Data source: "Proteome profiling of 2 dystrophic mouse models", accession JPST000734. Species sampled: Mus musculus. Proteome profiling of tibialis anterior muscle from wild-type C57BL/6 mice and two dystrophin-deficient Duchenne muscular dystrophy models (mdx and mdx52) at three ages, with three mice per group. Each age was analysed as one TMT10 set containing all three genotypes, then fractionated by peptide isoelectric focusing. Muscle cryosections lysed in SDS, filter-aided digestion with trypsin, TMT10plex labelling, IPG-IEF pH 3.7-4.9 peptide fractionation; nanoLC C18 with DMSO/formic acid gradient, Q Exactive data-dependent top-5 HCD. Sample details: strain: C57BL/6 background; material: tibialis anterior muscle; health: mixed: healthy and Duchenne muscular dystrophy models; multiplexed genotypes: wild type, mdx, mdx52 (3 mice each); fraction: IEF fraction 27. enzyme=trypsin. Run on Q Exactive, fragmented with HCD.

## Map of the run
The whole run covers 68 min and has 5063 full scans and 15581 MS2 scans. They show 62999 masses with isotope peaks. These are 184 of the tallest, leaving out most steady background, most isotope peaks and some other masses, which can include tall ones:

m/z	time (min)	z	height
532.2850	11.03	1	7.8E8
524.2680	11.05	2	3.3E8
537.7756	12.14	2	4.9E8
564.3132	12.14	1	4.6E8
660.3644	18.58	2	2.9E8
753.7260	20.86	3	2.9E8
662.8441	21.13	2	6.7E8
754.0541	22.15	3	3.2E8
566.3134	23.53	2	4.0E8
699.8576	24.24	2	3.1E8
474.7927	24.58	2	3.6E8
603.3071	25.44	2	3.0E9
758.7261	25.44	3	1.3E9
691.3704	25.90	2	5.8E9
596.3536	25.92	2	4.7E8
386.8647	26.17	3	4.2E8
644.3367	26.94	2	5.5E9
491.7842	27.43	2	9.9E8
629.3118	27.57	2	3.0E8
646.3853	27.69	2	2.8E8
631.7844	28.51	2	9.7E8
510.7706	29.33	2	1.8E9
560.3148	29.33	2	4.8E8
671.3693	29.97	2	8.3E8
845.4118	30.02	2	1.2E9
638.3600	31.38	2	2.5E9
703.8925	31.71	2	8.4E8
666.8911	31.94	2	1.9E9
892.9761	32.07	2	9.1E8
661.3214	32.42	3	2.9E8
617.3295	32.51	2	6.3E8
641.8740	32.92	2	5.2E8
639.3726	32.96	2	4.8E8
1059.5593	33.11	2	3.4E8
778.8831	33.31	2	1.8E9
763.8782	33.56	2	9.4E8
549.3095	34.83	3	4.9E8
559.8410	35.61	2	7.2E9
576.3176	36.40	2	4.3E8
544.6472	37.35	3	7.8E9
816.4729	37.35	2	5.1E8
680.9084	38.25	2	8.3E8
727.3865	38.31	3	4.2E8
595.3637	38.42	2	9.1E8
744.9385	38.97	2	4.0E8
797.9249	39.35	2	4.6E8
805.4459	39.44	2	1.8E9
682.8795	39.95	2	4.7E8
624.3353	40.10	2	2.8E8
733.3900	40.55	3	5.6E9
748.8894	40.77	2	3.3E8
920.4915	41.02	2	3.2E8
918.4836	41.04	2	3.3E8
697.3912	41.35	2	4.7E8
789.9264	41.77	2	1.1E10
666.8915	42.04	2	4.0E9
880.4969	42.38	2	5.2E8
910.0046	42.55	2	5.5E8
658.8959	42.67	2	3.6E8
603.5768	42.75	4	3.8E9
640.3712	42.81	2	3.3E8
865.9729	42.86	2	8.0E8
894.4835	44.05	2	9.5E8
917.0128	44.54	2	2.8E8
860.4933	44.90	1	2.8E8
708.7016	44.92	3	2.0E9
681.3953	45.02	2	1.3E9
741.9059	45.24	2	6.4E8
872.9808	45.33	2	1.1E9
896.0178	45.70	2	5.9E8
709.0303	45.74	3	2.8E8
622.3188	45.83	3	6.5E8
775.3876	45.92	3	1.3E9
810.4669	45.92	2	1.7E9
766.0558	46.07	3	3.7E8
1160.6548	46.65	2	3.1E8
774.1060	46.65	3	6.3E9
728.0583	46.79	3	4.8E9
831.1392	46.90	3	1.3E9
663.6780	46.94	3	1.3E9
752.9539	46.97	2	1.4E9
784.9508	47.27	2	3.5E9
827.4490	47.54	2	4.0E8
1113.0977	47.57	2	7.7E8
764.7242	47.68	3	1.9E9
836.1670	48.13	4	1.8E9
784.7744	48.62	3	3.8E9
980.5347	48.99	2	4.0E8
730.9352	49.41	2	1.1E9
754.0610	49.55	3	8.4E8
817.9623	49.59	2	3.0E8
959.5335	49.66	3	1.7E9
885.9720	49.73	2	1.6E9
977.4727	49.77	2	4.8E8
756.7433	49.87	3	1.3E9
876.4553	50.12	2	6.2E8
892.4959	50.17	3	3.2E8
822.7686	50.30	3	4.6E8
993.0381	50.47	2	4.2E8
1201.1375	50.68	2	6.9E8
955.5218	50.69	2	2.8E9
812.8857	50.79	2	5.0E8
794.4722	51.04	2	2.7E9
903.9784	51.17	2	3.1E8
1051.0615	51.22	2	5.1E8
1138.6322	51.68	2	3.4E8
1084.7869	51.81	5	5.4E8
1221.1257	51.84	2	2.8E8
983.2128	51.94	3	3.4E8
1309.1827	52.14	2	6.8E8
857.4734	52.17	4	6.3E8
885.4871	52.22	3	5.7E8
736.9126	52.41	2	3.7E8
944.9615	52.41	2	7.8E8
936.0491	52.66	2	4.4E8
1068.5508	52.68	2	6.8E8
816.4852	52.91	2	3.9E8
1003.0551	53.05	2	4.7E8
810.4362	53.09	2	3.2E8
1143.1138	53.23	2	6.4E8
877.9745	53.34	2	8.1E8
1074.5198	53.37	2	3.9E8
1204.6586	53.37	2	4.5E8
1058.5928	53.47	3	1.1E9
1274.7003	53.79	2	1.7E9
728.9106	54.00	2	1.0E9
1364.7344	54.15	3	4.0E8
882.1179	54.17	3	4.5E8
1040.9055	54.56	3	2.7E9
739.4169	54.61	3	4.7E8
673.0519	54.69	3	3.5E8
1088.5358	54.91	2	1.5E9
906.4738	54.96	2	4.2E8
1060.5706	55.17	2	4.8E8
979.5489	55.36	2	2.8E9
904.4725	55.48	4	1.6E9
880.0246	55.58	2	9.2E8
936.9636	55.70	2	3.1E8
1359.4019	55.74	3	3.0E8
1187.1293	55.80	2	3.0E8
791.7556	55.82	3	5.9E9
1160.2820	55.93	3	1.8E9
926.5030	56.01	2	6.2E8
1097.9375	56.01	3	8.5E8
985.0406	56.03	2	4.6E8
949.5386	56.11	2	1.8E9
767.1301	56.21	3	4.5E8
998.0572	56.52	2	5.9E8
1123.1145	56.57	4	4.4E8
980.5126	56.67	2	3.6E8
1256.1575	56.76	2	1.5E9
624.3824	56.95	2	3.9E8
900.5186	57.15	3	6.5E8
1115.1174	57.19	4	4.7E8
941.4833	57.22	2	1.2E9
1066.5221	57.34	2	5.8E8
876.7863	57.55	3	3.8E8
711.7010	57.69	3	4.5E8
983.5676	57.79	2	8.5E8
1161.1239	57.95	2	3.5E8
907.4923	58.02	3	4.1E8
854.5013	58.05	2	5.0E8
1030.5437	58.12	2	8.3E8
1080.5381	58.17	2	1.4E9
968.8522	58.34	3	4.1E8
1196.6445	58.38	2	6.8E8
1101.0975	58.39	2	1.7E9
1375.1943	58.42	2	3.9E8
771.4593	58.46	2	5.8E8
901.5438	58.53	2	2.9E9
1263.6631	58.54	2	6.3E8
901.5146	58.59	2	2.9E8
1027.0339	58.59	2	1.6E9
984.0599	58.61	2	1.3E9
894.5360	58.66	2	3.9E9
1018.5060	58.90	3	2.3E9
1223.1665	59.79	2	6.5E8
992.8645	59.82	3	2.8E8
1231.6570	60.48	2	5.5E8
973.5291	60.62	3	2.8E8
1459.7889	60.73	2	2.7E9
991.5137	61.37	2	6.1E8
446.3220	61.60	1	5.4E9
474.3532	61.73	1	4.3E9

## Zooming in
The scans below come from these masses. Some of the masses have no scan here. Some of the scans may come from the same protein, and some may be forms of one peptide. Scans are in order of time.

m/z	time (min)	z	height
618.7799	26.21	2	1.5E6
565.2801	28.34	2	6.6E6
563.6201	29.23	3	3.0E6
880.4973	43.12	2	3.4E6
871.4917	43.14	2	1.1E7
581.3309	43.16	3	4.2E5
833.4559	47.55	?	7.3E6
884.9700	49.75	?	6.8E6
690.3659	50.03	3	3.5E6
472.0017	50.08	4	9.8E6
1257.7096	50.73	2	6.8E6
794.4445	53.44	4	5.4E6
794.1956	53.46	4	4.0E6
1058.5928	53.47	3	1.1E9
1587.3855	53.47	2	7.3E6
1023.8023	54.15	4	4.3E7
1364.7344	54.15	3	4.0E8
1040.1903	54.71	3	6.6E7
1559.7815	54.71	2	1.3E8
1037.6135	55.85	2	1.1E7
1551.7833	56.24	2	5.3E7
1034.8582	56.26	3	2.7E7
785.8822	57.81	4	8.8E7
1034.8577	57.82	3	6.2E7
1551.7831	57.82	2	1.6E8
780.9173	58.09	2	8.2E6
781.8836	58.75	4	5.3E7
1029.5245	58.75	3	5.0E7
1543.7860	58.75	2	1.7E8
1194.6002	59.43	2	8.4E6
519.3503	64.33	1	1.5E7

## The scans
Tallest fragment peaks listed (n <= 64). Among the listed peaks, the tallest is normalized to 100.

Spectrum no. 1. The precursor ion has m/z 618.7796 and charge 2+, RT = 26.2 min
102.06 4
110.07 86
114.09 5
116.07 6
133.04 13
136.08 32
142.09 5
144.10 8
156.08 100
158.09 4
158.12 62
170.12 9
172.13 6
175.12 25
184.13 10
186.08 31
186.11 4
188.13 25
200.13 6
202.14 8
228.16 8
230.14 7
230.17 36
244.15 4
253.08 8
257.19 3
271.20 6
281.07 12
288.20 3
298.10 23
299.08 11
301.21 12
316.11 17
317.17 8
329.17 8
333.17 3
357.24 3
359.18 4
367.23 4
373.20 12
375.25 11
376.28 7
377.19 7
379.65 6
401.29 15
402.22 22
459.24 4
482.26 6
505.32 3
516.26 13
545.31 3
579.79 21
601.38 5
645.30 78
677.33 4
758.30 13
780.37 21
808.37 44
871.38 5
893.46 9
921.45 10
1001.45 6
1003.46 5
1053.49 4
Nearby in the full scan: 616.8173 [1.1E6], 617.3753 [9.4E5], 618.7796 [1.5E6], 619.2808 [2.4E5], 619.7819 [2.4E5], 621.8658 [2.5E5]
Putative peptide: (tmt)-GDGGEYLC(cam)H (confidence 99%)
Protein: a variant or close relative of Titin (Ttn, A2ASS6)
Peak labels:
* 102.06 = immonium E
* 110.07 = immonium H
* 133.04 = immonium C(cam)
* 136.08 = immonium Y
* 156.08 = y1+
* 230.17 = tag ion
* 298.10 = y2-H2O+
* 316.11 = y2+
* 402.22 = b2+
* 459.24 = b3+
* 516.26 = b4+
* 645.30 = b5+
* 780.37 = a6+
* 808.37 = b6+
* 893.46 = a7+
* 921.45 = b7+

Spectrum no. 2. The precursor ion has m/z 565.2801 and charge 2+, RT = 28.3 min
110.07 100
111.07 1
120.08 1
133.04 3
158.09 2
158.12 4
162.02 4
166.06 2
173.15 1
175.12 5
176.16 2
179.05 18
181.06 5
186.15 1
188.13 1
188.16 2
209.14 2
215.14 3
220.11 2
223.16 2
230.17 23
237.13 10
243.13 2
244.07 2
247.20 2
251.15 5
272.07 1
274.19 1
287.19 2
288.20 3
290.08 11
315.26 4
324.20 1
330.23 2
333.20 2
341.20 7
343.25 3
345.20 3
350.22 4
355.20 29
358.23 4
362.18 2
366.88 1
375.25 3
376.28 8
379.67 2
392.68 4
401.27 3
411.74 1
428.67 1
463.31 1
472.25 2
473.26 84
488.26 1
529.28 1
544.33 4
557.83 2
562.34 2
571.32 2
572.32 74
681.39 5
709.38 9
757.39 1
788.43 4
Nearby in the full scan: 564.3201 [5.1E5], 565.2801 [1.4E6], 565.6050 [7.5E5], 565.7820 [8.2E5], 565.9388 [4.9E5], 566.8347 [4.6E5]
Putative peptide: (tmt)-GADVHLEC(cam) (confidence 99%)
Protein: Titin (Ttn, A2ASS6)
Peak labels:
* 110.07 = immonium H
* 133.04 = immonium C(cam)
* 179.05 = y1+
* 209.14 = VH-CO internal
* 215.14 = LE-CO internal
* 223.16 = HL-CO internal
* 230.17 = tag ion
* 237.13 = VH internal
* 243.13 = LE internal
* 251.15 = HL internal
* 287.19 = b1+
* 290.08 = y2-H2O+
* 330.23 = a2+
* 350.22 = VHL internal
* 355.20 = b5++
* 358.23 = b2+
* 411.74 = b6++
* 473.26 = b3+
* 544.33 = a4+
* 572.32 = b4+
* 681.39 = a5+
* 709.38 = b5+

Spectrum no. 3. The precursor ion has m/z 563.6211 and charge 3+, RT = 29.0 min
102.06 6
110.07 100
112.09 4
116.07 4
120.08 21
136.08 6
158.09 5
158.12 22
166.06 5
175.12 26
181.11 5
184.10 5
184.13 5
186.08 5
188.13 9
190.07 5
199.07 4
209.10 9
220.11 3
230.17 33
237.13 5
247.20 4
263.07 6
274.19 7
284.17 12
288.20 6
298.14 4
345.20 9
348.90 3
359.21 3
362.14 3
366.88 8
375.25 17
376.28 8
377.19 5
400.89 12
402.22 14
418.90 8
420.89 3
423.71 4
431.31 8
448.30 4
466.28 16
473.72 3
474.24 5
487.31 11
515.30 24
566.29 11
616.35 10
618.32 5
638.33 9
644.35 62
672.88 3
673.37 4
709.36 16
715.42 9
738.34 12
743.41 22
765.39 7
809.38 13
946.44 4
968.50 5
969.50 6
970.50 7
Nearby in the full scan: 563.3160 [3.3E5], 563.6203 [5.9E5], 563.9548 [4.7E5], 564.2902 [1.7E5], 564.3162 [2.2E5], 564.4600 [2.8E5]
Putative peptide: (tmt)-DGIEVHAGDK(succ)YR (confidence 80%)
Protein: Titin (Ttn, A2ASS6), if the peptide is right
Peak labels:
* 102.06 = immonium E
* 110.07 = immonium H
* 112.09 = immonium R-NH3
* 136.08 = immonium Y
* 158.09 = y1-NH3+
* 175.12 = y1+
* 181.11 = HA-CO internal
* 209.10 = HA internal
* 230.17 = tag ion
* 237.13 = VH internal
* 345.20 = b1+
* 402.22 = b2+
* 473.72 = y7++
* 487.31 = a3+
* 515.30 = b3+
* 566.29 = y3+
* 616.35 = a4+
* 644.35 = b4+
* 715.42 = a5+
* 738.34 = y5+
* 743.41 = b5+
* 809.38 = y6+
* 946.44 = y7+

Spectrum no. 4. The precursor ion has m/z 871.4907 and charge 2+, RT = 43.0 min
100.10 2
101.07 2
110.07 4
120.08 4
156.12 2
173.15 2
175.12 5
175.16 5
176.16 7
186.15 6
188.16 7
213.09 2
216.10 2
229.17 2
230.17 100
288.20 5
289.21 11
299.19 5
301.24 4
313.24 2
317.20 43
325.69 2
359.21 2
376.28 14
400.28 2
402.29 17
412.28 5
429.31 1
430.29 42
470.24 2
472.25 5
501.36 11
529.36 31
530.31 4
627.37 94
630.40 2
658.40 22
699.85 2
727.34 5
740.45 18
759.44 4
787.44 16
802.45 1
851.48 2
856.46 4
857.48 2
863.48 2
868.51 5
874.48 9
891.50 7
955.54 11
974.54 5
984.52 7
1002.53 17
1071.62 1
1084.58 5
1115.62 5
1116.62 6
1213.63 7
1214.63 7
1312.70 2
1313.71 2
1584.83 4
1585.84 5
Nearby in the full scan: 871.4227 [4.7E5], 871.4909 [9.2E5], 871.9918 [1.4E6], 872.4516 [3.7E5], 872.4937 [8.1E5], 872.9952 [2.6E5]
Putative peptide: (tmt)-SLVEESQLPD(-h2o)GK(tmt) (confidence 85%)
Protein: Titin (Ttn, A2ASS6)
Peak labels:
* 101.07 = immonium Q
* 216.10 = SQ internal
* 230.17 = tag ion
* 289.21 = a1+
* 317.20 = b1+
* 376.28 = y1+
* 402.29 = a2+
* 412.28 = b2-H2O+
* 430.29 = b2+
* 501.36 = a3+
* 529.36 = b3+
* 530.31 = y3+
* 627.37 = y4+
* 630.40 = a4+
* 658.40 = b4+
* 740.45 = y5+
* 787.44 = b5+
* 851.48 = y6-NH3+
* 856.46 = b6-H2O+
* 868.51 = y6+
* 874.48 = b6+
* 955.54 = y7+
* 974.54 = a7+
* 984.52 = b7-H2O+
* 1002.53 = b7+
* 1084.58 = y8+
* 1115.62 = b8+
* 1116.62 = b8+ M+1
* 1213.63 = y9+
* 1214.63 = y9+ M+1
* 1312.70 = y10+
* 1313.71 = y10+ M+1

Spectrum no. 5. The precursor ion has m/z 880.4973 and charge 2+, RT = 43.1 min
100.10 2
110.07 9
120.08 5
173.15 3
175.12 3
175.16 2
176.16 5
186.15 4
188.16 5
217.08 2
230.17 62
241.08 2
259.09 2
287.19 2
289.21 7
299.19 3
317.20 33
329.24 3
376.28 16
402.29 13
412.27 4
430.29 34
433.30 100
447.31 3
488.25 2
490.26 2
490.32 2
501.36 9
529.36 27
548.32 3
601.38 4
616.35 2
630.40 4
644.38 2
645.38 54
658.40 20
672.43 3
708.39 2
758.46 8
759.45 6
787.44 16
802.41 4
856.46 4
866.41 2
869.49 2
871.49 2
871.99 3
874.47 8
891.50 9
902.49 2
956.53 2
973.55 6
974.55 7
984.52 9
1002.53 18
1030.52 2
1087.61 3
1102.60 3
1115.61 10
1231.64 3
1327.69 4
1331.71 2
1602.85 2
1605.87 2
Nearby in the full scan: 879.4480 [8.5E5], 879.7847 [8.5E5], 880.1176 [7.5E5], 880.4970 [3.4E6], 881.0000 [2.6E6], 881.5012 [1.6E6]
Against scan 4, the neutral mass is about 18.01 Da heavier. Shared peaks include scan 4's b2+, b3+, b4+, b5+, b6+, b7+, b8+ and y1+. Shifted by that mass: scan 4's y3+ to 548.32, y4+ to 645.38, y5+ to 758.46, y7+ to 973.55, y8+ to 1102.60.
Putative peptide: (tmt)-SLVEESQLPDGK(tmt) (confidence 99%)
Protein: Titin (Ttn, A2ASS6)
Peak labels:
* 217.08 = ES internal
* 230.17 = tag ion
* 241.08 = EE-H2O internal
* 259.09 = EE internal
* 289.21 = a1+
* 317.20 = b1+
* 376.28 = y1+
* 402.29 = a2+
* 412.27 = b2-H2O+
* 430.29 = b2+
* 433.30 = y2+
* 501.36 = a3+
* 529.36 = b3+
* 548.32 = y3+
* 630.40 = a4+
* 645.38 = y4+
* 658.40 = b4+
* 758.46 = y5+
* 759.45 = a5+
* 787.44 = b5+
* 856.46 = b6-H2O+
* 869.49 = y6-NH3+
* 871.49 = prec-H2O++
* 871.99 = prec-H2O++ M+1
* 874.47 = b6+
* 956.53 = y7-NH3+
* 973.55 = y7+
* 974.55 = y7+ M+1
* 984.52 = b7-H2O+
* 1002.53 = b7+
* 1087.61 = a8+
* 1102.60 = y8+
* 1115.61 = b8+
* 1231.64 = y9+
* 1327.69 = b10+

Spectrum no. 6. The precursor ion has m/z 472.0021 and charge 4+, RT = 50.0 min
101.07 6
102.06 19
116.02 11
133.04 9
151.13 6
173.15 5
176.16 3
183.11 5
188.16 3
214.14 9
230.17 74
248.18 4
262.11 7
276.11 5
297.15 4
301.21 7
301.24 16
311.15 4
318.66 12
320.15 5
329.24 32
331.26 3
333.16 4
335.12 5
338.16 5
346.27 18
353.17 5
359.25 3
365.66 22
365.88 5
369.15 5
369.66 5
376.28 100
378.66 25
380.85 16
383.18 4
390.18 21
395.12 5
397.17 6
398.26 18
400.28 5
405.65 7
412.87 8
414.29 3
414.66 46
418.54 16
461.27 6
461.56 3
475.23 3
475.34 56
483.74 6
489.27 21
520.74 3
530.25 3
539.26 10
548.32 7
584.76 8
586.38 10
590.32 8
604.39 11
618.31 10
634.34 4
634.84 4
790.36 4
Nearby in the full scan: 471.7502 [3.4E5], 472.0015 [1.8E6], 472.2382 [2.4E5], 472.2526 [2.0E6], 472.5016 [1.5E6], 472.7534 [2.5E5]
Putative peptide: no peptide assigned

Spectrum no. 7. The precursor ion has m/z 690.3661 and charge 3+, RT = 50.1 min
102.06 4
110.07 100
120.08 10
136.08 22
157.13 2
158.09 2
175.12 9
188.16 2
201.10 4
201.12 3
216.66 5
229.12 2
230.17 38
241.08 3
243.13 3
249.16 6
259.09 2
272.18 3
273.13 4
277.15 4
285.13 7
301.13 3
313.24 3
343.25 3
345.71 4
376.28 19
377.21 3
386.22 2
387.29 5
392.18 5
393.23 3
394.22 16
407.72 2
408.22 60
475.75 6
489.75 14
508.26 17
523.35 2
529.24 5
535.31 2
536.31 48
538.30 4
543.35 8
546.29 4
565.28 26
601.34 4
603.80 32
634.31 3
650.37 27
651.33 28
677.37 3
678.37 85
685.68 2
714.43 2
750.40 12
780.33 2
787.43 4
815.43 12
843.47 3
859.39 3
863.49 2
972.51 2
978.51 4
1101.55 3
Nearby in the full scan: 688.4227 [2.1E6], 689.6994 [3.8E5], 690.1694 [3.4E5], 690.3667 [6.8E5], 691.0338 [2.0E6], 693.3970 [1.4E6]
Putative peptide: (tmt)-YDGIHYLDIVDC(cam)K(tmt) (confidence 99%)
Protein: Titin (Ttn, A2ASS6)
Peak labels:
* 110.07 = immonium H
* 136.08 = immonium Y
* 201.12 = LD-CO internal
* 229.12 = LD internal
* 230.17 = tag ion
* 249.16 = YL-CO internal
* 273.13 = HY-CO internal
* 277.15 = YL internal
* 301.13 = HY internal
* 376.28 = y1+
* 392.18 = YLD internal
* 393.23 = b1+
* 408.22 = b5++
* 489.75 = b6++
* 508.26 = b2+
* 529.24 = HYLD internal
* 536.31 = y2+
* 546.29 = b7++
* 565.28 = b3+
* 603.80 = b8++
* 634.31 = y3-NH3+
* 650.37 = a4+
* 651.33 = y3+
* 678.37 = b4+
* 750.40 = y4+
* 787.43 = a5+
* 815.43 = b5+
* 863.49 = y5+
* 978.51 = y6+

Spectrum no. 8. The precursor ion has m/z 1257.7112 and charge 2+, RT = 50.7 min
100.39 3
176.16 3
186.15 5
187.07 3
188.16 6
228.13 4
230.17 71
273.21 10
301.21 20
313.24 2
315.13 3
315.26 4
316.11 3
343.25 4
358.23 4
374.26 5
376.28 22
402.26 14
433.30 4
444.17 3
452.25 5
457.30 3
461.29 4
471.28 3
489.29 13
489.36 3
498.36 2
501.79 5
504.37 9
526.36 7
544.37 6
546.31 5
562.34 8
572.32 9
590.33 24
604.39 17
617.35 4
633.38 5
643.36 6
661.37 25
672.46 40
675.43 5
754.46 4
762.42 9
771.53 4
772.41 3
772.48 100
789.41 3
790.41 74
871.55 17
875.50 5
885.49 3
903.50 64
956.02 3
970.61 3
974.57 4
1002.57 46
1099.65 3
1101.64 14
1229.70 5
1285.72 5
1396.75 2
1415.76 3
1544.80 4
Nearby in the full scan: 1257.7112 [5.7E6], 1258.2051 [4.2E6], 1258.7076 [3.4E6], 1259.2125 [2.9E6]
Putative peptide: (tmt)-ATSTAELVVQGEEVVPAK(succ)K(tmt) (confidence 90%)
Protein: Titin (Ttn, A2ASS6)
Peak labels:
* 187.07 = GE internal
* 228.13 = VQ internal
* 230.17 = tag ion
* 273.21 = a1+
* 301.21 = b1+
* 315.13 = QGE internal
* 316.11 = GEE internal
* 374.26 = a2+
* 376.28 = y1+
* 402.26 = b2+
* 444.17 = QGEE internal
* 461.29 = a3+
* 471.28 = b3-H2O+
* 489.29 = b3+
* 562.34 = a4+
* 572.32 = b4-H2O+
* 590.33 = b4+
* 604.39 = y2+
* 633.38 = a5+
* 643.36 = y9++
* 661.37 = b5+
* 675.43 = y3+
* 754.46 = y4-H2O+
* 762.42 = a6+
* 772.48 = y4+
* 790.41 = b6+
* 871.55 = y5+
* 875.50 = a7+
* 885.49 = b7-H2O+
* 903.50 = b7+
* 970.61 = y6+
* 974.57 = a8+
* 1002.57 = b8+
* 1099.65 = y7+
* 1101.64 = b9+
* 1229.70 = b10+
* 1285.72 = y9+
* 1396.75 = y10-NH3+
* 1415.76 = b12+
* 1544.80 = b13+

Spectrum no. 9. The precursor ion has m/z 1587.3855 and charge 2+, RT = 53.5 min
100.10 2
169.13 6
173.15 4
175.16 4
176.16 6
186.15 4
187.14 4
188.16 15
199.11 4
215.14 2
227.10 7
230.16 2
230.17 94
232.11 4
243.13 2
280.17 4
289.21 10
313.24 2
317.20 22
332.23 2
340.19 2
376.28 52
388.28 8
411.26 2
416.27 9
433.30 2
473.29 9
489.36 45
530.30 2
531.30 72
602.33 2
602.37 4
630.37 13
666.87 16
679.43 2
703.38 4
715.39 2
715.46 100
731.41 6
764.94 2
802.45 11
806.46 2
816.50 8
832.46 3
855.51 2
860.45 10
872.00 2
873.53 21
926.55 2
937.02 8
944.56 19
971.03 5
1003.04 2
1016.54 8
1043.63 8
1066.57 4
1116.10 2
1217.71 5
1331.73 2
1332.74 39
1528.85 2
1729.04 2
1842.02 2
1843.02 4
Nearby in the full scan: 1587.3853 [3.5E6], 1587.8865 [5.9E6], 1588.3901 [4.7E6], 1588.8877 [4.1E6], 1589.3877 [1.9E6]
Putative peptide: (tmt)-SVDVTEK(tmt)DPVTLEC(cam)VVAGTPELK(tmt) (confidence 99%)
Protein: Titin (Ttn, A2ASS6)
Peak labels:
* 187.14 = TL-CO internal
* 199.11 = TP internal
* 215.14 = TL internal
* 227.10 = PE internal
* 230.17 = tag ion
* 243.13 = LE internal
* 289.21 = a1+
* 317.20 = b1+
* 340.19 = PEL internal
* 376.28 = y1+
* 388.28 = a2+
* 411.26 = PVTL internal
* 416.27 = b2+
* 473.29 = K(tmt)D internal
* 489.36 = y2+
* 531.30 = b3+
* 602.33 = EK(tmt)D internal
* 602.37 = a4+
* 630.37 = b4+
* 703.38 = TEK(tmt)D internal
* 715.46 = y4+
* 731.41 = b5+
* 806.46 = b11-H2O++
* 816.50 = y5+
* 855.51 = y6-H2O+
* 860.45 = b6+
* 872.00 = b12++
* 873.53 = y6+
* 926.55 = y7-H2O+
* 944.56 = y7+
* 1016.54 = b14++
* 1043.63 = y8+
* 1217.71 = b7+
* 1332.74 = b8+
* 1528.85 = b10+
* 1842.02 = y15+
* 1843.02 = y15+ M+1

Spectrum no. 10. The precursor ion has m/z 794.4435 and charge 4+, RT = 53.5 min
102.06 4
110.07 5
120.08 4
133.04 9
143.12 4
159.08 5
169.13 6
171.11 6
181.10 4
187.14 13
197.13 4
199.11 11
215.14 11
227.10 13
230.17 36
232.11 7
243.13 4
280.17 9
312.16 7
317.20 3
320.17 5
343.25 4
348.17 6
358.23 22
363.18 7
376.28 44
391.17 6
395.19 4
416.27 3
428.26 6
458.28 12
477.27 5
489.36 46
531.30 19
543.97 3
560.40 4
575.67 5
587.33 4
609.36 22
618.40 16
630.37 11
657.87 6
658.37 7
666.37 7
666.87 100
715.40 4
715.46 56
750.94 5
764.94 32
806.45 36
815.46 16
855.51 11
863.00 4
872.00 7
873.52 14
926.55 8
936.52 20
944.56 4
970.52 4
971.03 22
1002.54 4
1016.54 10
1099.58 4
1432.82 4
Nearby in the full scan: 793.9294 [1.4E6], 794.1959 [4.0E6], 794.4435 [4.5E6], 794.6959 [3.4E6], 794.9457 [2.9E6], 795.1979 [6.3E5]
Putative peptide: (tmt)-SVDVTEK(tmt)DPVTLEC(cam)VVAGTPELK(tmt) via the M+1 peak (confidence 99%)
Protein: Titin (Ttn, A2ASS6)
Peak labels:
* 102.06 = immonium E
* 133.04 = immonium C(cam)
* 143.12 = VA-CO internal
* 159.08 = GT internal
* 169.13 = PV-CO internal
* 171.11 = VA internal
* 181.10 = TP-H2O internal
* 187.14 = TL-CO internal
* 197.13 = PV internal
* 199.11 = TP internal
* 215.14 = TL internal
* 227.10 = PE internal
* 230.17 = tag ion
* 243.13 = LE internal
* 312.16 = DPV internal
* 317.20 = b1+
* 358.23 = y4++
* 376.28 = y1+
* 416.27 = b2+
* 428.26 = y6-H2O++
* 489.36 = y2+
* 531.30 = b3+
* 609.36 = b7++
* 618.40 = y3+
* 630.37 = b4+
* 657.87 = b8-H2O++
* 658.37 = b8-H2O++ M+1
* 666.87 = b8++
* 715.40 = b9++
* 715.46 = y4+
* 764.94 = b10++
* 806.45 = b11-H2O++
* 815.46 = b11++
* 855.51 = y6-H2O+
* 863.00 = b12-H2O++
* 872.00 = b12++
* 873.52 = y6+
* 926.55 = y7-H2O+
* 936.52 = b13++
* 944.56 = y7+
* 970.52 = y16-NH3++
* 1016.54 = b14++

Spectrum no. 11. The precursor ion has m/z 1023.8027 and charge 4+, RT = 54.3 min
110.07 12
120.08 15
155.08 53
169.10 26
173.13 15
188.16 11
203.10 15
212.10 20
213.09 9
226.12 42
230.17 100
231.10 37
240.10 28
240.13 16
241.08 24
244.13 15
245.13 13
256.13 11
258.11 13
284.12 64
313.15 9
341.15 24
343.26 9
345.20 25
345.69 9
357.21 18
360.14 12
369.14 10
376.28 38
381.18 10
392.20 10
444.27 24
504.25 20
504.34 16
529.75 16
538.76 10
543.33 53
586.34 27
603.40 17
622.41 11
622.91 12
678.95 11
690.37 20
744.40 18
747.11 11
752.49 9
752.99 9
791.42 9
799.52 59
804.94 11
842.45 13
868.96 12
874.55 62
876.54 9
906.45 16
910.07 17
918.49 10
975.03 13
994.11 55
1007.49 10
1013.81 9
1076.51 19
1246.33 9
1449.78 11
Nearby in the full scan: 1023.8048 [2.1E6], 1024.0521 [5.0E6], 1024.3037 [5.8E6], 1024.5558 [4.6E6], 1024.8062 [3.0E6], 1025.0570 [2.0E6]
Putative peptide: (tmt)-DVVM(ox)TDTSITEEQAGPGEPAAPFFISK(tmt)PVVQK(tmt) (confidence 99%)
Protein: Titin (Ttn, A2ASS6)
Peak labels:
* 120.08 = immonium F
* 212.10 = GPG internal
* 226.12 = AGP internal
* 230.17 = tag ion
* 240.13 = PAA internal
* 284.12 = PGE internal
* 341.15 = GPGE internal
* 345.20 = b1+
* 360.14 = TEE internal
* 376.28 = y1+
* 381.18 = PGEP internal
* 392.20 = PFF internal
* 444.27 = b2+
* 504.34 = y2+
* 543.33 = b3+
* 603.40 = y3+
* 622.41 = y7++
* 622.91 = y7++ M+1
* 678.95 = y8++
* 690.37 = b4+
* 752.49 = y9++
* 752.99 = y9++ M+1
* 791.42 = b5+
* 799.52 = y5+
* 842.45 = b6-CH4SO+
* 874.55 = y11++
* 906.45 = b6+
* 910.07 = y12++
* 994.11 = y14++
* 1007.49 = b7+
* 1076.51 = b8-H2O+

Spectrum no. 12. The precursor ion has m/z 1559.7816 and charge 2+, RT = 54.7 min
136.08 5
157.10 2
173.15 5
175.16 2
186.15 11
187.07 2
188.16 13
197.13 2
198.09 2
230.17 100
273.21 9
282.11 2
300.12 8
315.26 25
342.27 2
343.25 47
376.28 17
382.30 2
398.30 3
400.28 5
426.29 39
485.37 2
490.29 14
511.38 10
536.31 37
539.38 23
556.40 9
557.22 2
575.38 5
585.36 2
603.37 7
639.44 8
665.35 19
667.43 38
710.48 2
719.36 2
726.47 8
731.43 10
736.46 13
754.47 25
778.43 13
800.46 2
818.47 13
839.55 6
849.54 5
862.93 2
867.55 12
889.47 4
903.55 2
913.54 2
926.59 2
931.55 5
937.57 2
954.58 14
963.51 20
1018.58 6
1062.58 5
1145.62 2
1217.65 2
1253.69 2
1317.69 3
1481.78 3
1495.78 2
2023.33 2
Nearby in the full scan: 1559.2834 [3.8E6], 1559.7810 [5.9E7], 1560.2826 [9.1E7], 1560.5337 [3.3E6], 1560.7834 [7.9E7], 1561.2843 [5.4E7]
Putative peptide: (tmt)-LM(ox)LQSISPSDAGEYTAM(ox)VGQLEC(cam)K(tmt) (confidence 99%)
Protein: Titin (Ttn, A2ASS6)
Peak labels:
* 136.08 = immonium Y
* 230.17 = tag ion
* 282.11 = PSD-H2O internal
* 300.12 = PSD internal
* 315.26 = a1+
* 343.25 = b1+
* 376.28 = y1+
* 426.29 = b2-CH4SO+
* 490.29 = b2+
* 536.31 = y2+
* 539.38 = b3-CH4SO+
* 557.22 = PSDAGE internal
* 575.38 = a3+
* 585.36 = b3-H2O+
* 603.37 = b3+
* 665.35 = y3+
* 667.43 = b4-CH4SO+
* 731.43 = b4+
* 754.47 = b5-CH4SO+
* 778.43 = y4+
* 800.46 = b5-H2O+
* 818.47 = b5+
* 867.55 = b6-CH4SO+
* 889.47 = y5-NH3+
* 903.55 = a6+
* 913.54 = b6-H2O+
* 931.55 = b6+
* 954.58 = b7-CH4SO+
* 963.51 = y6+
* 1018.58 = b7+
* 1062.58 = y7+
* 1145.62 = y8-CH4SO+
* 1253.69 = b10-CH4SO+
* 1317.69 = b10+

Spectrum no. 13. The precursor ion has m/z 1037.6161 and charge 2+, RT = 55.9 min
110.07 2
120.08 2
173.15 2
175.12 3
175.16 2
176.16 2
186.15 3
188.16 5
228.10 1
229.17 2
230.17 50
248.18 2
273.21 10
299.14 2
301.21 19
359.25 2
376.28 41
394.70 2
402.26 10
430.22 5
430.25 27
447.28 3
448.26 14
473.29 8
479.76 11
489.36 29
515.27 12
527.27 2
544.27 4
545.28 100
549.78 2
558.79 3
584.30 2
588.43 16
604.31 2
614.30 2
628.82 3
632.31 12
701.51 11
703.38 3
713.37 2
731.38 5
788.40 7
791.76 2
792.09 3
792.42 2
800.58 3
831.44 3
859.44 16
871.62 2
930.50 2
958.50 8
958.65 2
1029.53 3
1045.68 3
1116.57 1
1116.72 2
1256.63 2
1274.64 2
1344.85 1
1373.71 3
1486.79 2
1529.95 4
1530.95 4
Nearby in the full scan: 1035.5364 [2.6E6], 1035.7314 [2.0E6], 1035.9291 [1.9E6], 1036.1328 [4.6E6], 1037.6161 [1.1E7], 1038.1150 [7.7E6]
Putative peptide: (tmt)-AEN(deam)SVGAVASSAVLVIK(tmt) (confidence 99%)
Protein: Titin (Ttn, A2ASS6)
Peak labels:
* 230.17 = tag ion
* 273.21 = a1+
* 301.21 = b1+
* 359.25 = y1-NH3+
* 376.28 = y1+
* 402.26 = a2+
* 430.25 = b2+
* 489.36 = y2+
* 527.27 = b3-H2O+
* 545.28 = b3+
* 588.43 = y3+
* 604.31 = a4+
* 614.30 = b4-H2O+
* 632.31 = b4+
* 701.51 = y4+
* 703.38 = a5+
* 713.37 = b5-H2O+
* 731.38 = b5+
* 788.40 = b6+
* 800.58 = y5+
* 831.44 = a7+
* 859.44 = b7+
* 871.62 = y6+
* 930.50 = a8+
* 958.50 = b8+
* 958.65 = y7+
* 1029.53 = b9+
* 1045.68 = y8+
* 1116.57 = b10+
* 1116.72 = y9+
* 1256.63 = b12-H2O+
* 1274.64 = b12+
* 1373.71 = b13+
* 1486.79 = b14+
* 1529.95 = y14+
* 1530.95 = y14+ M+1

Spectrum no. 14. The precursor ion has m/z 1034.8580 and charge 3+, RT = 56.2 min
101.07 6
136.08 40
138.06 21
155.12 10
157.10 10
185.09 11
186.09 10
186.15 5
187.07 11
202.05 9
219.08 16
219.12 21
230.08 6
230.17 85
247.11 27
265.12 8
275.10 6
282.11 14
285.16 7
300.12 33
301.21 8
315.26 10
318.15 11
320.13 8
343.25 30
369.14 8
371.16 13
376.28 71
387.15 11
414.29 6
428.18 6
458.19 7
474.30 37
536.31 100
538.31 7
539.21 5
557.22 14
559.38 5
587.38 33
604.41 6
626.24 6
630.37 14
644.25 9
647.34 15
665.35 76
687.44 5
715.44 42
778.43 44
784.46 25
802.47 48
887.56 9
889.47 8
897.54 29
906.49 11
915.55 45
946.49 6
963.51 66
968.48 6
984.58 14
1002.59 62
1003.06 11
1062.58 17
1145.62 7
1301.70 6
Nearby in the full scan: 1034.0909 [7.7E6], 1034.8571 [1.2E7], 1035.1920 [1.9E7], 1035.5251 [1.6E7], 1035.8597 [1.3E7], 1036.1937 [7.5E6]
Relative to scan 12, this peptide measures about 16.00 Da lighter. Recurring here: that scan's b1+, y1+, y2+, y3+, y4+, y6+ and y7+. Shifted by that mass: scan 12's b2+ to 474.30, b3+ to 587.38, b4+ to 715.44, b5+ to 802.47, b6+ to 915.55.
Putative peptide: (tmt)-LMLQSISPSDAGEYTAM(ox)VGQLEC(cam)K(tmt) (confidence 99%)
Protein: Titin (Ttn, A2ASS6)
Peak labels:
* 101.07 = immonium Q
* 136.08 = immonium Y
* 157.10 = VG internal
* 185.09 = SP internal
* 186.09 = GQ internal
* 187.07 = DA internal
* 219.08 = AM(ox) internal
* 230.17 = tag ion
* 247.11 = YT-H2O internal
* 265.12 = YT internal
* 282.11 = PSD-H2O internal
* 285.16 = VGQ internal
* 300.12 = PSD internal
* 315.26 = a1+
* 318.15 = AM(ox)V internal
* 320.13 = TAM(ox) internal
* 343.25 = b1+
* 371.16 = PSDA internal
* 376.28 = y1+
* 387.15 = SPSD internal
* 428.18 = PSDAG internal
* 474.30 = b2+
* 536.31 = y2+
* 557.22 = PSDAGE internal
* 559.38 = a3+
* 587.38 = b3+
* 647.34 = y3-H2O+
* 665.35 = y3+
* 687.44 = a4+
* 715.44 = b4+
* 778.43 = y4+
* 784.46 = b5-H2O+
* 802.47 = b5+
* 887.56 = a6+
* 889.47 = y5-NH3+
* 897.54 = b6-H2O+
* 906.49 = y5+
* 915.55 = b6+
* 946.49 = y6-NH3+
* 963.51 = y6+
* 984.58 = b7-H2O+
* 1002.59 = b7+
* 1062.58 = y7+
* 1145.62 = y8-CH4SO+
* 1301.70 = b10+

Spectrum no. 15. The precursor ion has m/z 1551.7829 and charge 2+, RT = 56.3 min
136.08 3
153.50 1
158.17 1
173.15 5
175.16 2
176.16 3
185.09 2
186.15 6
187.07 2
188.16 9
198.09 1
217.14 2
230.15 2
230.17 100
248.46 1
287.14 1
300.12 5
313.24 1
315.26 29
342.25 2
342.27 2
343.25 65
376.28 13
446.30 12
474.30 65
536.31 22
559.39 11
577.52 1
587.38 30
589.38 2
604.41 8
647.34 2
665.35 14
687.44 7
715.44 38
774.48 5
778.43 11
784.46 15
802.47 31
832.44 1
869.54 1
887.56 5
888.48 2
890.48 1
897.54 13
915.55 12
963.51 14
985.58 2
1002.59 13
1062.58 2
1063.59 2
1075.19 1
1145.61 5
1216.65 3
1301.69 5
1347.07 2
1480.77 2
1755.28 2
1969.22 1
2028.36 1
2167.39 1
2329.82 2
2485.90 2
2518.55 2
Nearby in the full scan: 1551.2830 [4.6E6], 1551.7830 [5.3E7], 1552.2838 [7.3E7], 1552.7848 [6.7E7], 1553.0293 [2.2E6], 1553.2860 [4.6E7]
The same neutral mass as scan 14, in a different charge state and at about the same time. The peaks in common include that scan's b7+, b10+, y1+, y2+, y3+, y4+, y6+ and y7+.
Putative peptide: (tmt)-LMLQSISPSDAGEYTAM(ox)VGQLEC(cam)K(tmt) (confidence 99%)
Protein: Titin (Ttn, A2ASS6)
Peak labels:
* 136.08 = immonium Y
* 185.09 = SP internal
* 187.07 = DA internal
* 230.17 = tag ion
* 300.12 = PSD internal
* 315.26 = a1+
* 343.25 = b1+
* 376.28 = y1+
* 446.30 = a2+
* 474.30 = b2+
* 536.31 = y2+
* 559.39 = a3+
* 587.38 = b3+
* 647.34 = y3-H2O+
* 665.35 = y3+
* 687.44 = a4+
* 715.44 = b4+
* 774.48 = a5+
* 778.43 = y4+
* 784.46 = b5-H2O+
* 802.47 = b5+
* 887.56 = a6+
* 888.48 = y5-H2O+
* 897.54 = b6-H2O+
* 915.55 = b6+
* 963.51 = y6+
* 1002.59 = b7+
* 1062.58 = y7+
* 1063.59 = y7+ M+1
* 1145.61 = y8-CH4SO+
* 1216.65 = y9-CH4SO+
* 1301.69 = b10+
* 1480.77 = y11-CH4SO+

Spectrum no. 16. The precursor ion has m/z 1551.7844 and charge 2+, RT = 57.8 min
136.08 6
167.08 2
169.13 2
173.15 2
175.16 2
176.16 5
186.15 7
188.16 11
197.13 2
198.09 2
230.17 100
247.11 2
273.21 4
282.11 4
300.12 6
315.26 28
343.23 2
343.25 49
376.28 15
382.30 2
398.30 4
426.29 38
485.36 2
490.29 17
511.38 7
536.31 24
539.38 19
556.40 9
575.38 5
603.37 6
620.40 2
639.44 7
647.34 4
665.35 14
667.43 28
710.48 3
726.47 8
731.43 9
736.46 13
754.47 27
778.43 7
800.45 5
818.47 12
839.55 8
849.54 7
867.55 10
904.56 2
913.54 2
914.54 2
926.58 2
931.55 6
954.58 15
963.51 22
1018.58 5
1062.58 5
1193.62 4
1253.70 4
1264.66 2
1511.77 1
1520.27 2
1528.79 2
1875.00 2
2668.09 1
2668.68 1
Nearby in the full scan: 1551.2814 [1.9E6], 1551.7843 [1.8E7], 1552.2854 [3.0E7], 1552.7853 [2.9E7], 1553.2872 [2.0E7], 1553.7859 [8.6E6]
The same neutral mass as scan 14, in a different charge state, but 2 min later. A modification may sit on another residue here, which would move the fragments between the two sites. Shared peaks include scan 14's b1+, y1+, y2+, y3+, y4+, y6+ and y7+.
Putative peptide: (tmt)-LM(ox)LQSISPSDAGEYTAMVGQLEC(cam)K(tmt) (confidence 99%)
Protein: Titin (Ttn, A2ASS6)
Peak labels:
* 136.08 = immonium Y
* 230.17 = tag ion
* 282.11 = PSD-H2O internal
* 300.12 = PSD internal
* 315.26 = a1+
* 343.25 = b1+
* 376.28 = y1+
* 426.29 = b2-CH4SO+
* 490.29 = b2+
* 536.31 = y2+
* 539.38 = b3-CH4SO+
* 575.38 = a3+
* 603.37 = b3+
* 647.34 = y3-H2O+
* 665.35 = y3+
* 667.43 = b4-CH4SO+
* 731.43 = b4+
* 754.47 = b5-CH4SO+
* 778.43 = y4+
* 800.45 = b5-H2O+
* 818.47 = b5+
* 867.55 = b6-CH4SO+
* 913.54 = b6-H2O+
* 914.54 = b6-H2O+ M+1
* 931.55 = b6+
* 954.58 = b7-CH4SO+
* 963.51 = y6+
* 1018.58 = b7+
* 1062.58 = y7+
* 1193.62 = y8+
* 1253.70 = b10-CH4SO+
* 1264.66 = y9+

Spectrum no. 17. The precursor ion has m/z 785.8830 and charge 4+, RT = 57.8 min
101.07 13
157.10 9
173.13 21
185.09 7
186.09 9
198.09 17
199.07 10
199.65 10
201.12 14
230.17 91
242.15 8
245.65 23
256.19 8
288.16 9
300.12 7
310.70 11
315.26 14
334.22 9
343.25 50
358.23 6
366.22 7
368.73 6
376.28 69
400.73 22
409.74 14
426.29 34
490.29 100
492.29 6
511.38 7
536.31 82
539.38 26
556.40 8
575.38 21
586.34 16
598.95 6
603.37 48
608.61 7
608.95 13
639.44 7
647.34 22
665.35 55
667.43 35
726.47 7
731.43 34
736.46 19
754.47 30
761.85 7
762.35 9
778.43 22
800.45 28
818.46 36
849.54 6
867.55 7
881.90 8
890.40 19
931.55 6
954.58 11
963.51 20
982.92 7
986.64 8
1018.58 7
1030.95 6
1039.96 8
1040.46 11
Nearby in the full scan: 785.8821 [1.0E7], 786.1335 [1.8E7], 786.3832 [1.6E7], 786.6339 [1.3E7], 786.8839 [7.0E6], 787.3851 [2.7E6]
Relative to scan 12, this peptide measures about 21.95 Da heavier. The peaks in common include scan 12's b5+, b6+, b7+, y1+, y2+, y3+, y4+ and y6+.
Putative peptide: (tmt)-LM(ox)LQSISPSDAGEYTAMVGQLEC(cam)K(tmt) and a calcium ion in place of two protons (+37.947 Da), position not fixed by the fragments (confidence 90%)
Protein: Titin (Ttn, A2ASS6)
Peak labels:
* 101.07 = immonium Q
* 157.10 = VG internal
* 173.13 = SI-CO internal
* 185.09 = SP internal
* 186.09 = GQ internal
* 201.12 = SI internal
* 230.17 = tag ion
* 242.15 = LQ internal
* 288.16 = SIS internal
* 300.12 = PSD internal
* 315.26 = a1+
* 343.25 = b1+
* 376.28 = y1+
* 426.29 = b2-CH4SO+
* 490.29 = b2+
* 536.31 = y2+
* 539.38 = b3-CH4SO+
* 575.38 = a3+
* 603.37 = b3+
* 647.34 = y3-H2O+
* 665.35 = y3+
* 667.43 = b4-CH4SO+
* 731.43 = b4+
* 754.47 = b5-CH4SO+
* 778.43 = y4+
* 800.45 = b5-H2O+
* 818.46 = b5+
* 867.55 = b6-CH4SO+
* 931.55 = b6+
* 954.58 = b7-CH4SO+
* 963.51 = y6+
* 1018.58 = b7+

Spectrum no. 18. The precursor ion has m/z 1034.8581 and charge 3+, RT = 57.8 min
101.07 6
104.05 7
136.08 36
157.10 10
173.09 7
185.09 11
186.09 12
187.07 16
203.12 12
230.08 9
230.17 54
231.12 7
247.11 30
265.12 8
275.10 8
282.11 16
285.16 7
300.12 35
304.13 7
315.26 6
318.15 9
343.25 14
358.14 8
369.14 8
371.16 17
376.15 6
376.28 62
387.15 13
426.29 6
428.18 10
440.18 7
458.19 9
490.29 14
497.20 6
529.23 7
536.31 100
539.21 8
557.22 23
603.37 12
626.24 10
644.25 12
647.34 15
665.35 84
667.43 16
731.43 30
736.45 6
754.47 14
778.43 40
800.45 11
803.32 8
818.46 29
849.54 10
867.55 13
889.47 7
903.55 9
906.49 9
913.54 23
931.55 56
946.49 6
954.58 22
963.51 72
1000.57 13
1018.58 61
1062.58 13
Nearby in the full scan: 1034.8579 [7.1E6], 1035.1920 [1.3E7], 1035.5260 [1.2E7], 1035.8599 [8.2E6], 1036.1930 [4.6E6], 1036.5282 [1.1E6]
Same precursor as scan 14, but 2 min later. A modification may sit on another residue here, which would move the fragments between the two sites. Recurring here: scan 14's b1+, y1+, y2+, y3+, y4+, y5+, y6+ and y7+.
Putative peptide: (tmt)-LM(ox)LQSISPSDAGEYTAMVGQLEC(cam)K(tmt) (confidence 99%)
Protein: Titin (Ttn, A2ASS6)
Peak labels:
* 101.07 = immonium Q
* 104.05 = immonium M
* 136.08 = immonium Y
* 157.10 = VG internal
* 173.09 = TA internal
* 185.09 = SP internal
* 186.09 = GQ internal
* 187.07 = DA internal
* 203.12 = MV-CO internal
* 230.17 = tag ion
* 231.12 = MV internal
* 247.11 = YT-H2O internal
* 265.12 = YT internal
* 282.11 = PSD-H2O internal
* 285.16 = VGQ internal
* 300.12 = PSD internal
* 304.13 = TAM internal
* 315.26 = a1+
* 343.25 = b1+
* 371.16 = PSDA internal
* 376.28 = y1+
* 387.15 = SPSD internal
* 426.29 = b2-CH4SO+
* 428.18 = PSDAG internal
* 490.29 = b2+
* 536.31 = y2+
* 557.22 = PSDAGE internal
* 603.37 = b3+
* 647.34 = y3-H2O+
* 665.35 = y3+
* 667.43 = b4-CH4SO+
* 731.43 = b4+
* 754.47 = b5-CH4SO+
* 778.43 = y4+
* 800.45 = b5-H2O+
* 818.46 = b5+
* 867.55 = b6-CH4SO+
* 889.47 = y5-NH3+
* 903.55 = a6+
* 906.49 = y5+
* 913.54 = b6-H2O+
* 931.55 = b6+
* 946.49 = y6-NH3+
* 954.58 = b7-CH4SO+
* 963.51 = y6+
* 1000.57 = b7-H2O+
* 1018.58 = b7+
* 1062.58 = y7+

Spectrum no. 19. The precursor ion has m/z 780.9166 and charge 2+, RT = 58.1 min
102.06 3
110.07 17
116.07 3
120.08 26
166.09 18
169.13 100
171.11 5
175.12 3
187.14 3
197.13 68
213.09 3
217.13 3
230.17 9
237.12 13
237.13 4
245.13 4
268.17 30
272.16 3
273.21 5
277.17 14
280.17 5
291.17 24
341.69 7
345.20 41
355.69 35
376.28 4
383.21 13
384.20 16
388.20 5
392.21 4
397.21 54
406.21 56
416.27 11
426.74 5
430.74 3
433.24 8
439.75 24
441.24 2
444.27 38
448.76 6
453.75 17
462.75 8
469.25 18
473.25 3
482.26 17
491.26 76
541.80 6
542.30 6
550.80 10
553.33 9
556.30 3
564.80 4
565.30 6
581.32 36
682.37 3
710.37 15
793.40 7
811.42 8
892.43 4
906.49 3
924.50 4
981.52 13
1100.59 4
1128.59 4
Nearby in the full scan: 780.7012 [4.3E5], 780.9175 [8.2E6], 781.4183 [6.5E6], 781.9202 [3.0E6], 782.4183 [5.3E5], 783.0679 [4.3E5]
Putative peptide: (tmt)-DVHETLGFPVAF (confidence 99%)
Protein: Titin (Ttn, A2ASS6)
Peak labels:
* 102.06 = immonium E
* 110.07 = immonium H
* 120.08 = immonium F
* 166.09 = y1+
* 230.17 = tag ion
* 237.12 = y2+
* 268.17 = PVA internal
* 272.16 = TLG internal
* 345.20 = b1+
* 416.27 = a2+
* 433.24 = y4+
* 444.27 = b2+
* 453.75 = b6-H2O++
* 462.75 = b6++
* 482.26 = b7-H2O++
* 491.26 = b7++
* 553.33 = a3+
* 564.80 = b8++
* 581.32 = b3+
* 682.37 = a4+
* 710.37 = b4+
* 793.40 = b5-H2O+
* 811.42 = b5+
* 906.49 = b6-H2O+
* 924.50 = b6+
* 981.52 = b7+
* 1100.59 = a8+
* 1128.59 = b8+

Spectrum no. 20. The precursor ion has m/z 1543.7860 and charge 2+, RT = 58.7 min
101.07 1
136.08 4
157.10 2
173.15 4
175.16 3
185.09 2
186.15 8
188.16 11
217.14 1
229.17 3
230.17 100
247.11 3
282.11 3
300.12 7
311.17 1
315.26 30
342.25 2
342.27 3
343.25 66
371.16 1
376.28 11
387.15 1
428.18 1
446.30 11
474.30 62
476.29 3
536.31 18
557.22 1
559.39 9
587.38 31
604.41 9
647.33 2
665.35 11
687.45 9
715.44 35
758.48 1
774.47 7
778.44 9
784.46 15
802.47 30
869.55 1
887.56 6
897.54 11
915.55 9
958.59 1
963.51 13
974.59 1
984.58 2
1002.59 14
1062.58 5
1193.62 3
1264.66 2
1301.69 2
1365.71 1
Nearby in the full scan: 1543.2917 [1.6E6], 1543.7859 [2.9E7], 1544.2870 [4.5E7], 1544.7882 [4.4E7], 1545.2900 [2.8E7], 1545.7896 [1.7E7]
Compared with scan 15, the neutral mass is about 15.99 Da lighter. Recurring here: that scan's b7+, b10+, y1+, y2+, y3+, y4+, y6+ and y7+.
Putative peptide: (tmt)-LMLQSISPSDAGEYTAMVGQLEC(cam)K(tmt) (confidence 99%)
Protein: Titin (Ttn, A2ASS6)
Peak labels:
* 101.07 = immonium Q
* 136.08 = immonium Y
* 157.10 = VG internal
* 185.09 = SP internal
* 230.17 = tag ion
* 282.11 = PSD-H2O internal
* 300.12 = PSD internal
* 315.26 = a1+
* 343.25 = b1+
* 371.16 = PSDA internal
* 376.28 = y1+
* 387.15 = SPSD internal
* 428.18 = PSDAG internal
* 446.30 = a2+
* 474.30 = b2+
* 536.31 = y2+
* 557.22 = PSDAGE internal
* 559.39 = a3+
* 587.38 = b3+
* 647.33 = y3-H2O+
* 665.35 = y3+
* 687.45 = a4+
* 715.44 = b4+
* 774.47 = a5+
* 778.44 = y4+
* 784.46 = b5-H2O+
* 802.47 = b5+
* 887.56 = a6+
* 897.54 = b6-H2O+
* 915.55 = b6+
* 963.51 = y6+
* 974.59 = a7+
* 984.58 = b7-H2O+
* 1002.59 = b7+
* 1062.58 = y7+
* 1193.62 = y8+
* 1264.66 = y9+
* 1301.69 = b10+
* 1365.71 = y10+

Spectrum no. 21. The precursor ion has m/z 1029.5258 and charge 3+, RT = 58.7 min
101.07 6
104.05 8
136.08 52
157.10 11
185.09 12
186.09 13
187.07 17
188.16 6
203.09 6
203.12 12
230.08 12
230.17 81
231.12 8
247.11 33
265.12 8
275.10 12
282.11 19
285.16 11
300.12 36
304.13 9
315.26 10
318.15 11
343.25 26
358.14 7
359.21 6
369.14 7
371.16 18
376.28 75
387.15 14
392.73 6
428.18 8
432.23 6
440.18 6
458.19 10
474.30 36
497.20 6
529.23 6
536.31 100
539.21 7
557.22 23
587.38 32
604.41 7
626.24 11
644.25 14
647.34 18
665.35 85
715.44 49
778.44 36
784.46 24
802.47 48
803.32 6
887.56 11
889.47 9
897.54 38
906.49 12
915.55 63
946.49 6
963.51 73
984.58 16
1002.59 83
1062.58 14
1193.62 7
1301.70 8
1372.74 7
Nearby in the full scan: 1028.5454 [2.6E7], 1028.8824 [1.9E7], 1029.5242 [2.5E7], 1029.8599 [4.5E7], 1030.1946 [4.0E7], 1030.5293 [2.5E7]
The same neutral mass as scan 20, at another charge and at about the same time. The peaks in common include that scan's b10+, y1+, y2+, y3+, y4+, y6+, y7+ and y8+.
Putative peptide: (tmt)-LMLQSISPSDAGEYTAMVGQLEC(cam)K(tmt) (confidence 99%)
Protein: Titin (Ttn, A2ASS6)
Peak labels:
* 101.07 = immonium Q
* 104.05 = immonium M
* 136.08 = immonium Y
* 157.10 = VG internal
* 185.09 = SP internal
* 186.09 = GQ internal
* 187.07 = DA internal
* 203.09 = AM internal
* 203.12 = MV-CO internal
* 230.17 = tag ion
* 231.12 = MV internal
* 247.11 = YT-H2O internal
* 265.12 = YT internal
* 282.11 = PSD-H2O internal
* 285.16 = VGQ internal
* 300.12 = PSD internal
* 304.13 = TAM internal
* 315.26 = a1+
* 343.25 = b1+
* 371.16 = PSDA internal
* 376.28 = y1+
* 387.15 = SPSD internal
* 428.18 = PSDAG internal
* 474.30 = b2+
* 536.31 = y2+
* 557.22 = PSDAGE internal
* 587.38 = b3+
* 647.34 = y3-H2O+
* 665.35 = y3+
* 715.44 = b4+
* 778.44 = y4+
* 784.46 = b5-H2O+
* 802.47 = b5+
* 887.56 = a6+
* 889.47 = y5-NH3+
* 897.54 = b6-H2O+
* 906.49 = y5+
* 915.55 = b6+
* 946.49 = y6-NH3+
* 963.51 = y6+
* 984.58 = b7-H2O+
* 1002.59 = b7+
* 1062.58 = y7+
* 1193.62 = y8+
* 1301.70 = b10+
* 1372.74 = b11+

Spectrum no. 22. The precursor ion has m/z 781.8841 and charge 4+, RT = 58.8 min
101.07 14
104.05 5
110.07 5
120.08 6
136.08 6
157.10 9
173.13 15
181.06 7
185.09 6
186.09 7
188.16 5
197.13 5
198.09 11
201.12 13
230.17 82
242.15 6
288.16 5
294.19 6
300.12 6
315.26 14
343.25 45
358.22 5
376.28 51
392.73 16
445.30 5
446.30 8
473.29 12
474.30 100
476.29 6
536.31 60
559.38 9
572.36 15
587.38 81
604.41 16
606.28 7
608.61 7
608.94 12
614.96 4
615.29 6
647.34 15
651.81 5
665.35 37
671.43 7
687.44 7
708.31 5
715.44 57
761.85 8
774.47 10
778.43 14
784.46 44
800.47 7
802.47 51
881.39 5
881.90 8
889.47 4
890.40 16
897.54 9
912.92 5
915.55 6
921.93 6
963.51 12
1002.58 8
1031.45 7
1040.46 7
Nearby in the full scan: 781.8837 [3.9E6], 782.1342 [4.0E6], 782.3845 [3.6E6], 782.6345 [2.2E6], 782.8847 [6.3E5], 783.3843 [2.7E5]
Relative to scan 17, the neutral mass is about 16.00 Da lighter. Recurring here: scan 17's b1+, y1+, y2+, y3+, y4+ and y6+. Shifted by that mass: that scan's b2+ to 474.30, b3+ to 587.38, b4+ to 715.44, b5+ to 802.47, b6+ to 915.55.
Putative peptide: (tmt)-LMLQSISPSDAGEYTAMVGQLEC(cam)K(tmt) plus a calcium ion in place of two protons (+37.947 Da), site not determined (confidence 90%)
Protein: Titin (Ttn, A2ASS6)
Peak labels:
* 101.07 = immonium Q
* 104.05 = immonium M
* 136.08 = immonium Y
* 157.10 = VG internal
* 173.13 = SI-CO internal
* 185.09 = SP internal
* 186.09 = GQ internal
* 201.12 = SI internal
* 230.17 = tag ion
* 242.15 = LQ internal
* 288.16 = SIS internal
* 300.12 = PSD internal
* 315.26 = a1+
* 343.25 = b1+
* 376.28 = y1+
* 446.30 = a2+
* 474.30 = b2+
* 536.31 = y2+
* 559.38 = a3+
* 587.38 = b3+
* 647.34 = y3-H2O+
* 665.35 = y3+
* 687.44 = a4+
* 715.44 = b4+
* 774.47 = a5+
* 778.43 = y4+
* 784.46 = b5-H2O+
* 802.47 = b5+
* 889.47 = y5-NH3+
* 897.54 = b6-H2O+
* 915.55 = b6+
* 963.51 = y6+
* 1002.58 = b7+

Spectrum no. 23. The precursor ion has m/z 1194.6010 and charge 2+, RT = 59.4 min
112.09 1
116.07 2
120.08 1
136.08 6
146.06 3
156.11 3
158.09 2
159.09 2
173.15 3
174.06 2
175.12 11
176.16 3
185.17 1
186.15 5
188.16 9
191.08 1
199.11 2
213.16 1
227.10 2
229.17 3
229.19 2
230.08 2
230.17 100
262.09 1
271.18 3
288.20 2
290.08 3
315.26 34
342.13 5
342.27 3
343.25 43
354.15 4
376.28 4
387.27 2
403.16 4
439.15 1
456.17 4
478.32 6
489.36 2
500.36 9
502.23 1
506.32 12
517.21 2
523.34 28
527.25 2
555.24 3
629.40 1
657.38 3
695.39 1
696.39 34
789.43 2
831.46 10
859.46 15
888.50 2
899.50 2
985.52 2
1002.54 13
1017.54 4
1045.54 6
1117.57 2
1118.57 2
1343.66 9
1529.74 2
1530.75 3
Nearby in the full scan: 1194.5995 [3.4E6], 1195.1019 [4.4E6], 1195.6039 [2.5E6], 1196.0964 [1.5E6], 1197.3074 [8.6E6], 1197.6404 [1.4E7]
Putative peptide: (tmt)-IYW(kyn)YWPEDNVC(cam)ELVIR (confidence 90%)
Protein: Titin (Ttn, A2ASS6)
Peak labels:
* 112.09 = immonium R-NH3
* 136.08 = immonium Y
* 158.09 = y1-NH3+
* 159.09 = immonium W
* 175.12 = y1+
* 185.17 = LV-CO internal
* 199.11 = PE-CO internal
* 213.16 = LV internal
* 227.10 = PE internal
* 230.08 = DN internal
* 230.17 = tag ion
* 262.09 = C(cam)E-CO internal
* 271.18 = y2-NH3+
* 288.20 = y2+
* 290.08 = C(cam)E internal
* 315.26 = a1+
* 342.13 = PED internal
* 343.25 = b1+
* 354.15 = YW(kyn) internal
* 387.27 = y3+
* 403.16 = C(cam)EL internal
* 456.17 = PEDN internal
* 478.32 = a2+
* 500.36 = y4+
* 502.23 = VC(cam)EL internal
* 506.32 = b2+
* 517.21 = YW(kyn)Y internal
* 555.24 = PEDNV internal
* 629.40 = y5+
* 696.39 = b3+
* 789.43 = y6+
* 831.46 = a4+
* 859.46 = b4+
* 888.50 = y7+
* 985.52 = y8-NH3+
* 1002.54 = y8+
* 1017.54 = a5+
* 1045.54 = b5+
* 1117.57 = y9+
* 1118.57 = y9+ M+1
* 1343.66 = y11+
* 1529.74 = y12+
* 1530.75 = y12+ M+1

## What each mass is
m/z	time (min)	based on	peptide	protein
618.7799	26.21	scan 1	(tmt)-GDGGEYLC(cam)H	a variant or close relative of Ttn
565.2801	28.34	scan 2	(tmt)-GADVHLEC(cam)	Ttn
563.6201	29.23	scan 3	(tmt)-DGIEVHAGDK(succ)YR (uncertain)	Ttn, if the peptide is right
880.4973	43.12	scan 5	(tmt)-SLVEESQLPDGK(tmt)	Ttn
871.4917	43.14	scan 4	(tmt)-SLVEESQLPD(-h2o)GK(tmt)	Ttn
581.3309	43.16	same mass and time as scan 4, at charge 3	(tmt)-SLVEESQLPD(-h2o)GK(tmt)	Ttn
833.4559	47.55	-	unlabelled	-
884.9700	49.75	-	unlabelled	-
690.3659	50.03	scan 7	(tmt)-YDGIHYLDIVDC(cam)K(tmt)	Ttn
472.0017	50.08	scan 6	unlabelled	-
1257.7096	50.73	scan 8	(tmt)-ATSTAELVVQGEEVVPAK(succ)K(tmt)	Ttn
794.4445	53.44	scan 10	(tmt)-SVDVTEK(tmt)DPVTLEC(cam)VVAGTPELK(tmt) via the M+1 peak	Ttn
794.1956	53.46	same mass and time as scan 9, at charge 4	(tmt)-SVDVTEK(tmt)DPVTLEC(cam)VVAGTPELK(tmt)	Ttn
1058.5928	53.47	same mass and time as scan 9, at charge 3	(tmt)-SVDVTEK(tmt)DPVTLEC(cam)VVAGTPELK(tmt)	Ttn
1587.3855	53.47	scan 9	(tmt)-SVDVTEK(tmt)DPVTLEC(cam)VVAGTPELK(tmt)	Ttn
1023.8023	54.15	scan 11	(tmt)-DVVM(ox)TDTSITEEQAGPGEPAAPFFISK(tmt)PVVQK(tmt)	Ttn
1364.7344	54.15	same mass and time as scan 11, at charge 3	(tmt)-DVVM(ox)TDTSITEEQAGPGEPAAPFFISK(tmt)PVVQK(tmt)	Ttn
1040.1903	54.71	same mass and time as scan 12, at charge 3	(tmt)-LM(ox)LQSISPSDAGEYTAM(ox)VGQLEC(cam)K(tmt)	Ttn
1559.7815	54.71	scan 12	(tmt)-LM(ox)LQSISPSDAGEYTAM(ox)VGQLEC(cam)K(tmt)	Ttn
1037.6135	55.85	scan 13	(tmt)-AEN(deam)SVGAVASSAVLVIK(tmt)	Ttn
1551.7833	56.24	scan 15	(tmt)-LMLQSISPSDAGEYTAM(ox)VGQLEC(cam)K(tmt)	Ttn
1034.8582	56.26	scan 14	(tmt)-LMLQSISPSDAGEYTAM(ox)VGQLEC(cam)K(tmt)	Ttn
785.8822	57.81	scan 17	(tmt)-LM(ox)LQSISPSDAGEYTAMVGQLEC(cam)K(tmt) with a calcium ion in place of two protons (+37.947 Da); the site is not settled	Ttn
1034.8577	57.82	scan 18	(tmt)-LM(ox)LQSISPSDAGEYTAMVGQLEC(cam)K(tmt)	Ttn
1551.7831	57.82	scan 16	(tmt)-LM(ox)LQSISPSDAGEYTAMVGQLEC(cam)K(tmt)	Ttn
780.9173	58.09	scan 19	(tmt)-DVHETLGFPVAF	Ttn
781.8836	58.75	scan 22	(tmt)-LMLQSISPSDAGEYTAMVGQLEC(cam)K(tmt) plus a calcium ion in place of two protons (+37.947 Da), site not determined	Ttn
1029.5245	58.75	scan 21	(tmt)-LMLQSISPSDAGEYTAMVGQLEC(cam)K(tmt)	Ttn
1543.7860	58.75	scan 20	(tmt)-LMLQSISPSDAGEYTAMVGQLEC(cam)K(tmt)	Ttn
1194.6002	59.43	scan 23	(tmt)-IYW(kyn)YWPEDNVC(cam)ELVIR	Ttn
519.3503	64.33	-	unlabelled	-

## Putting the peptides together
- Scans 1, 2, 4, 5, 7, 8, 9, 10, 11, 12, 13, 14, 15, 16, 17, 18, 19, 20, 21, 22 and 23: 11 peptides of Titin (Ttn, A2ASS6) or of its close relatives. Scan 3 may belong here too.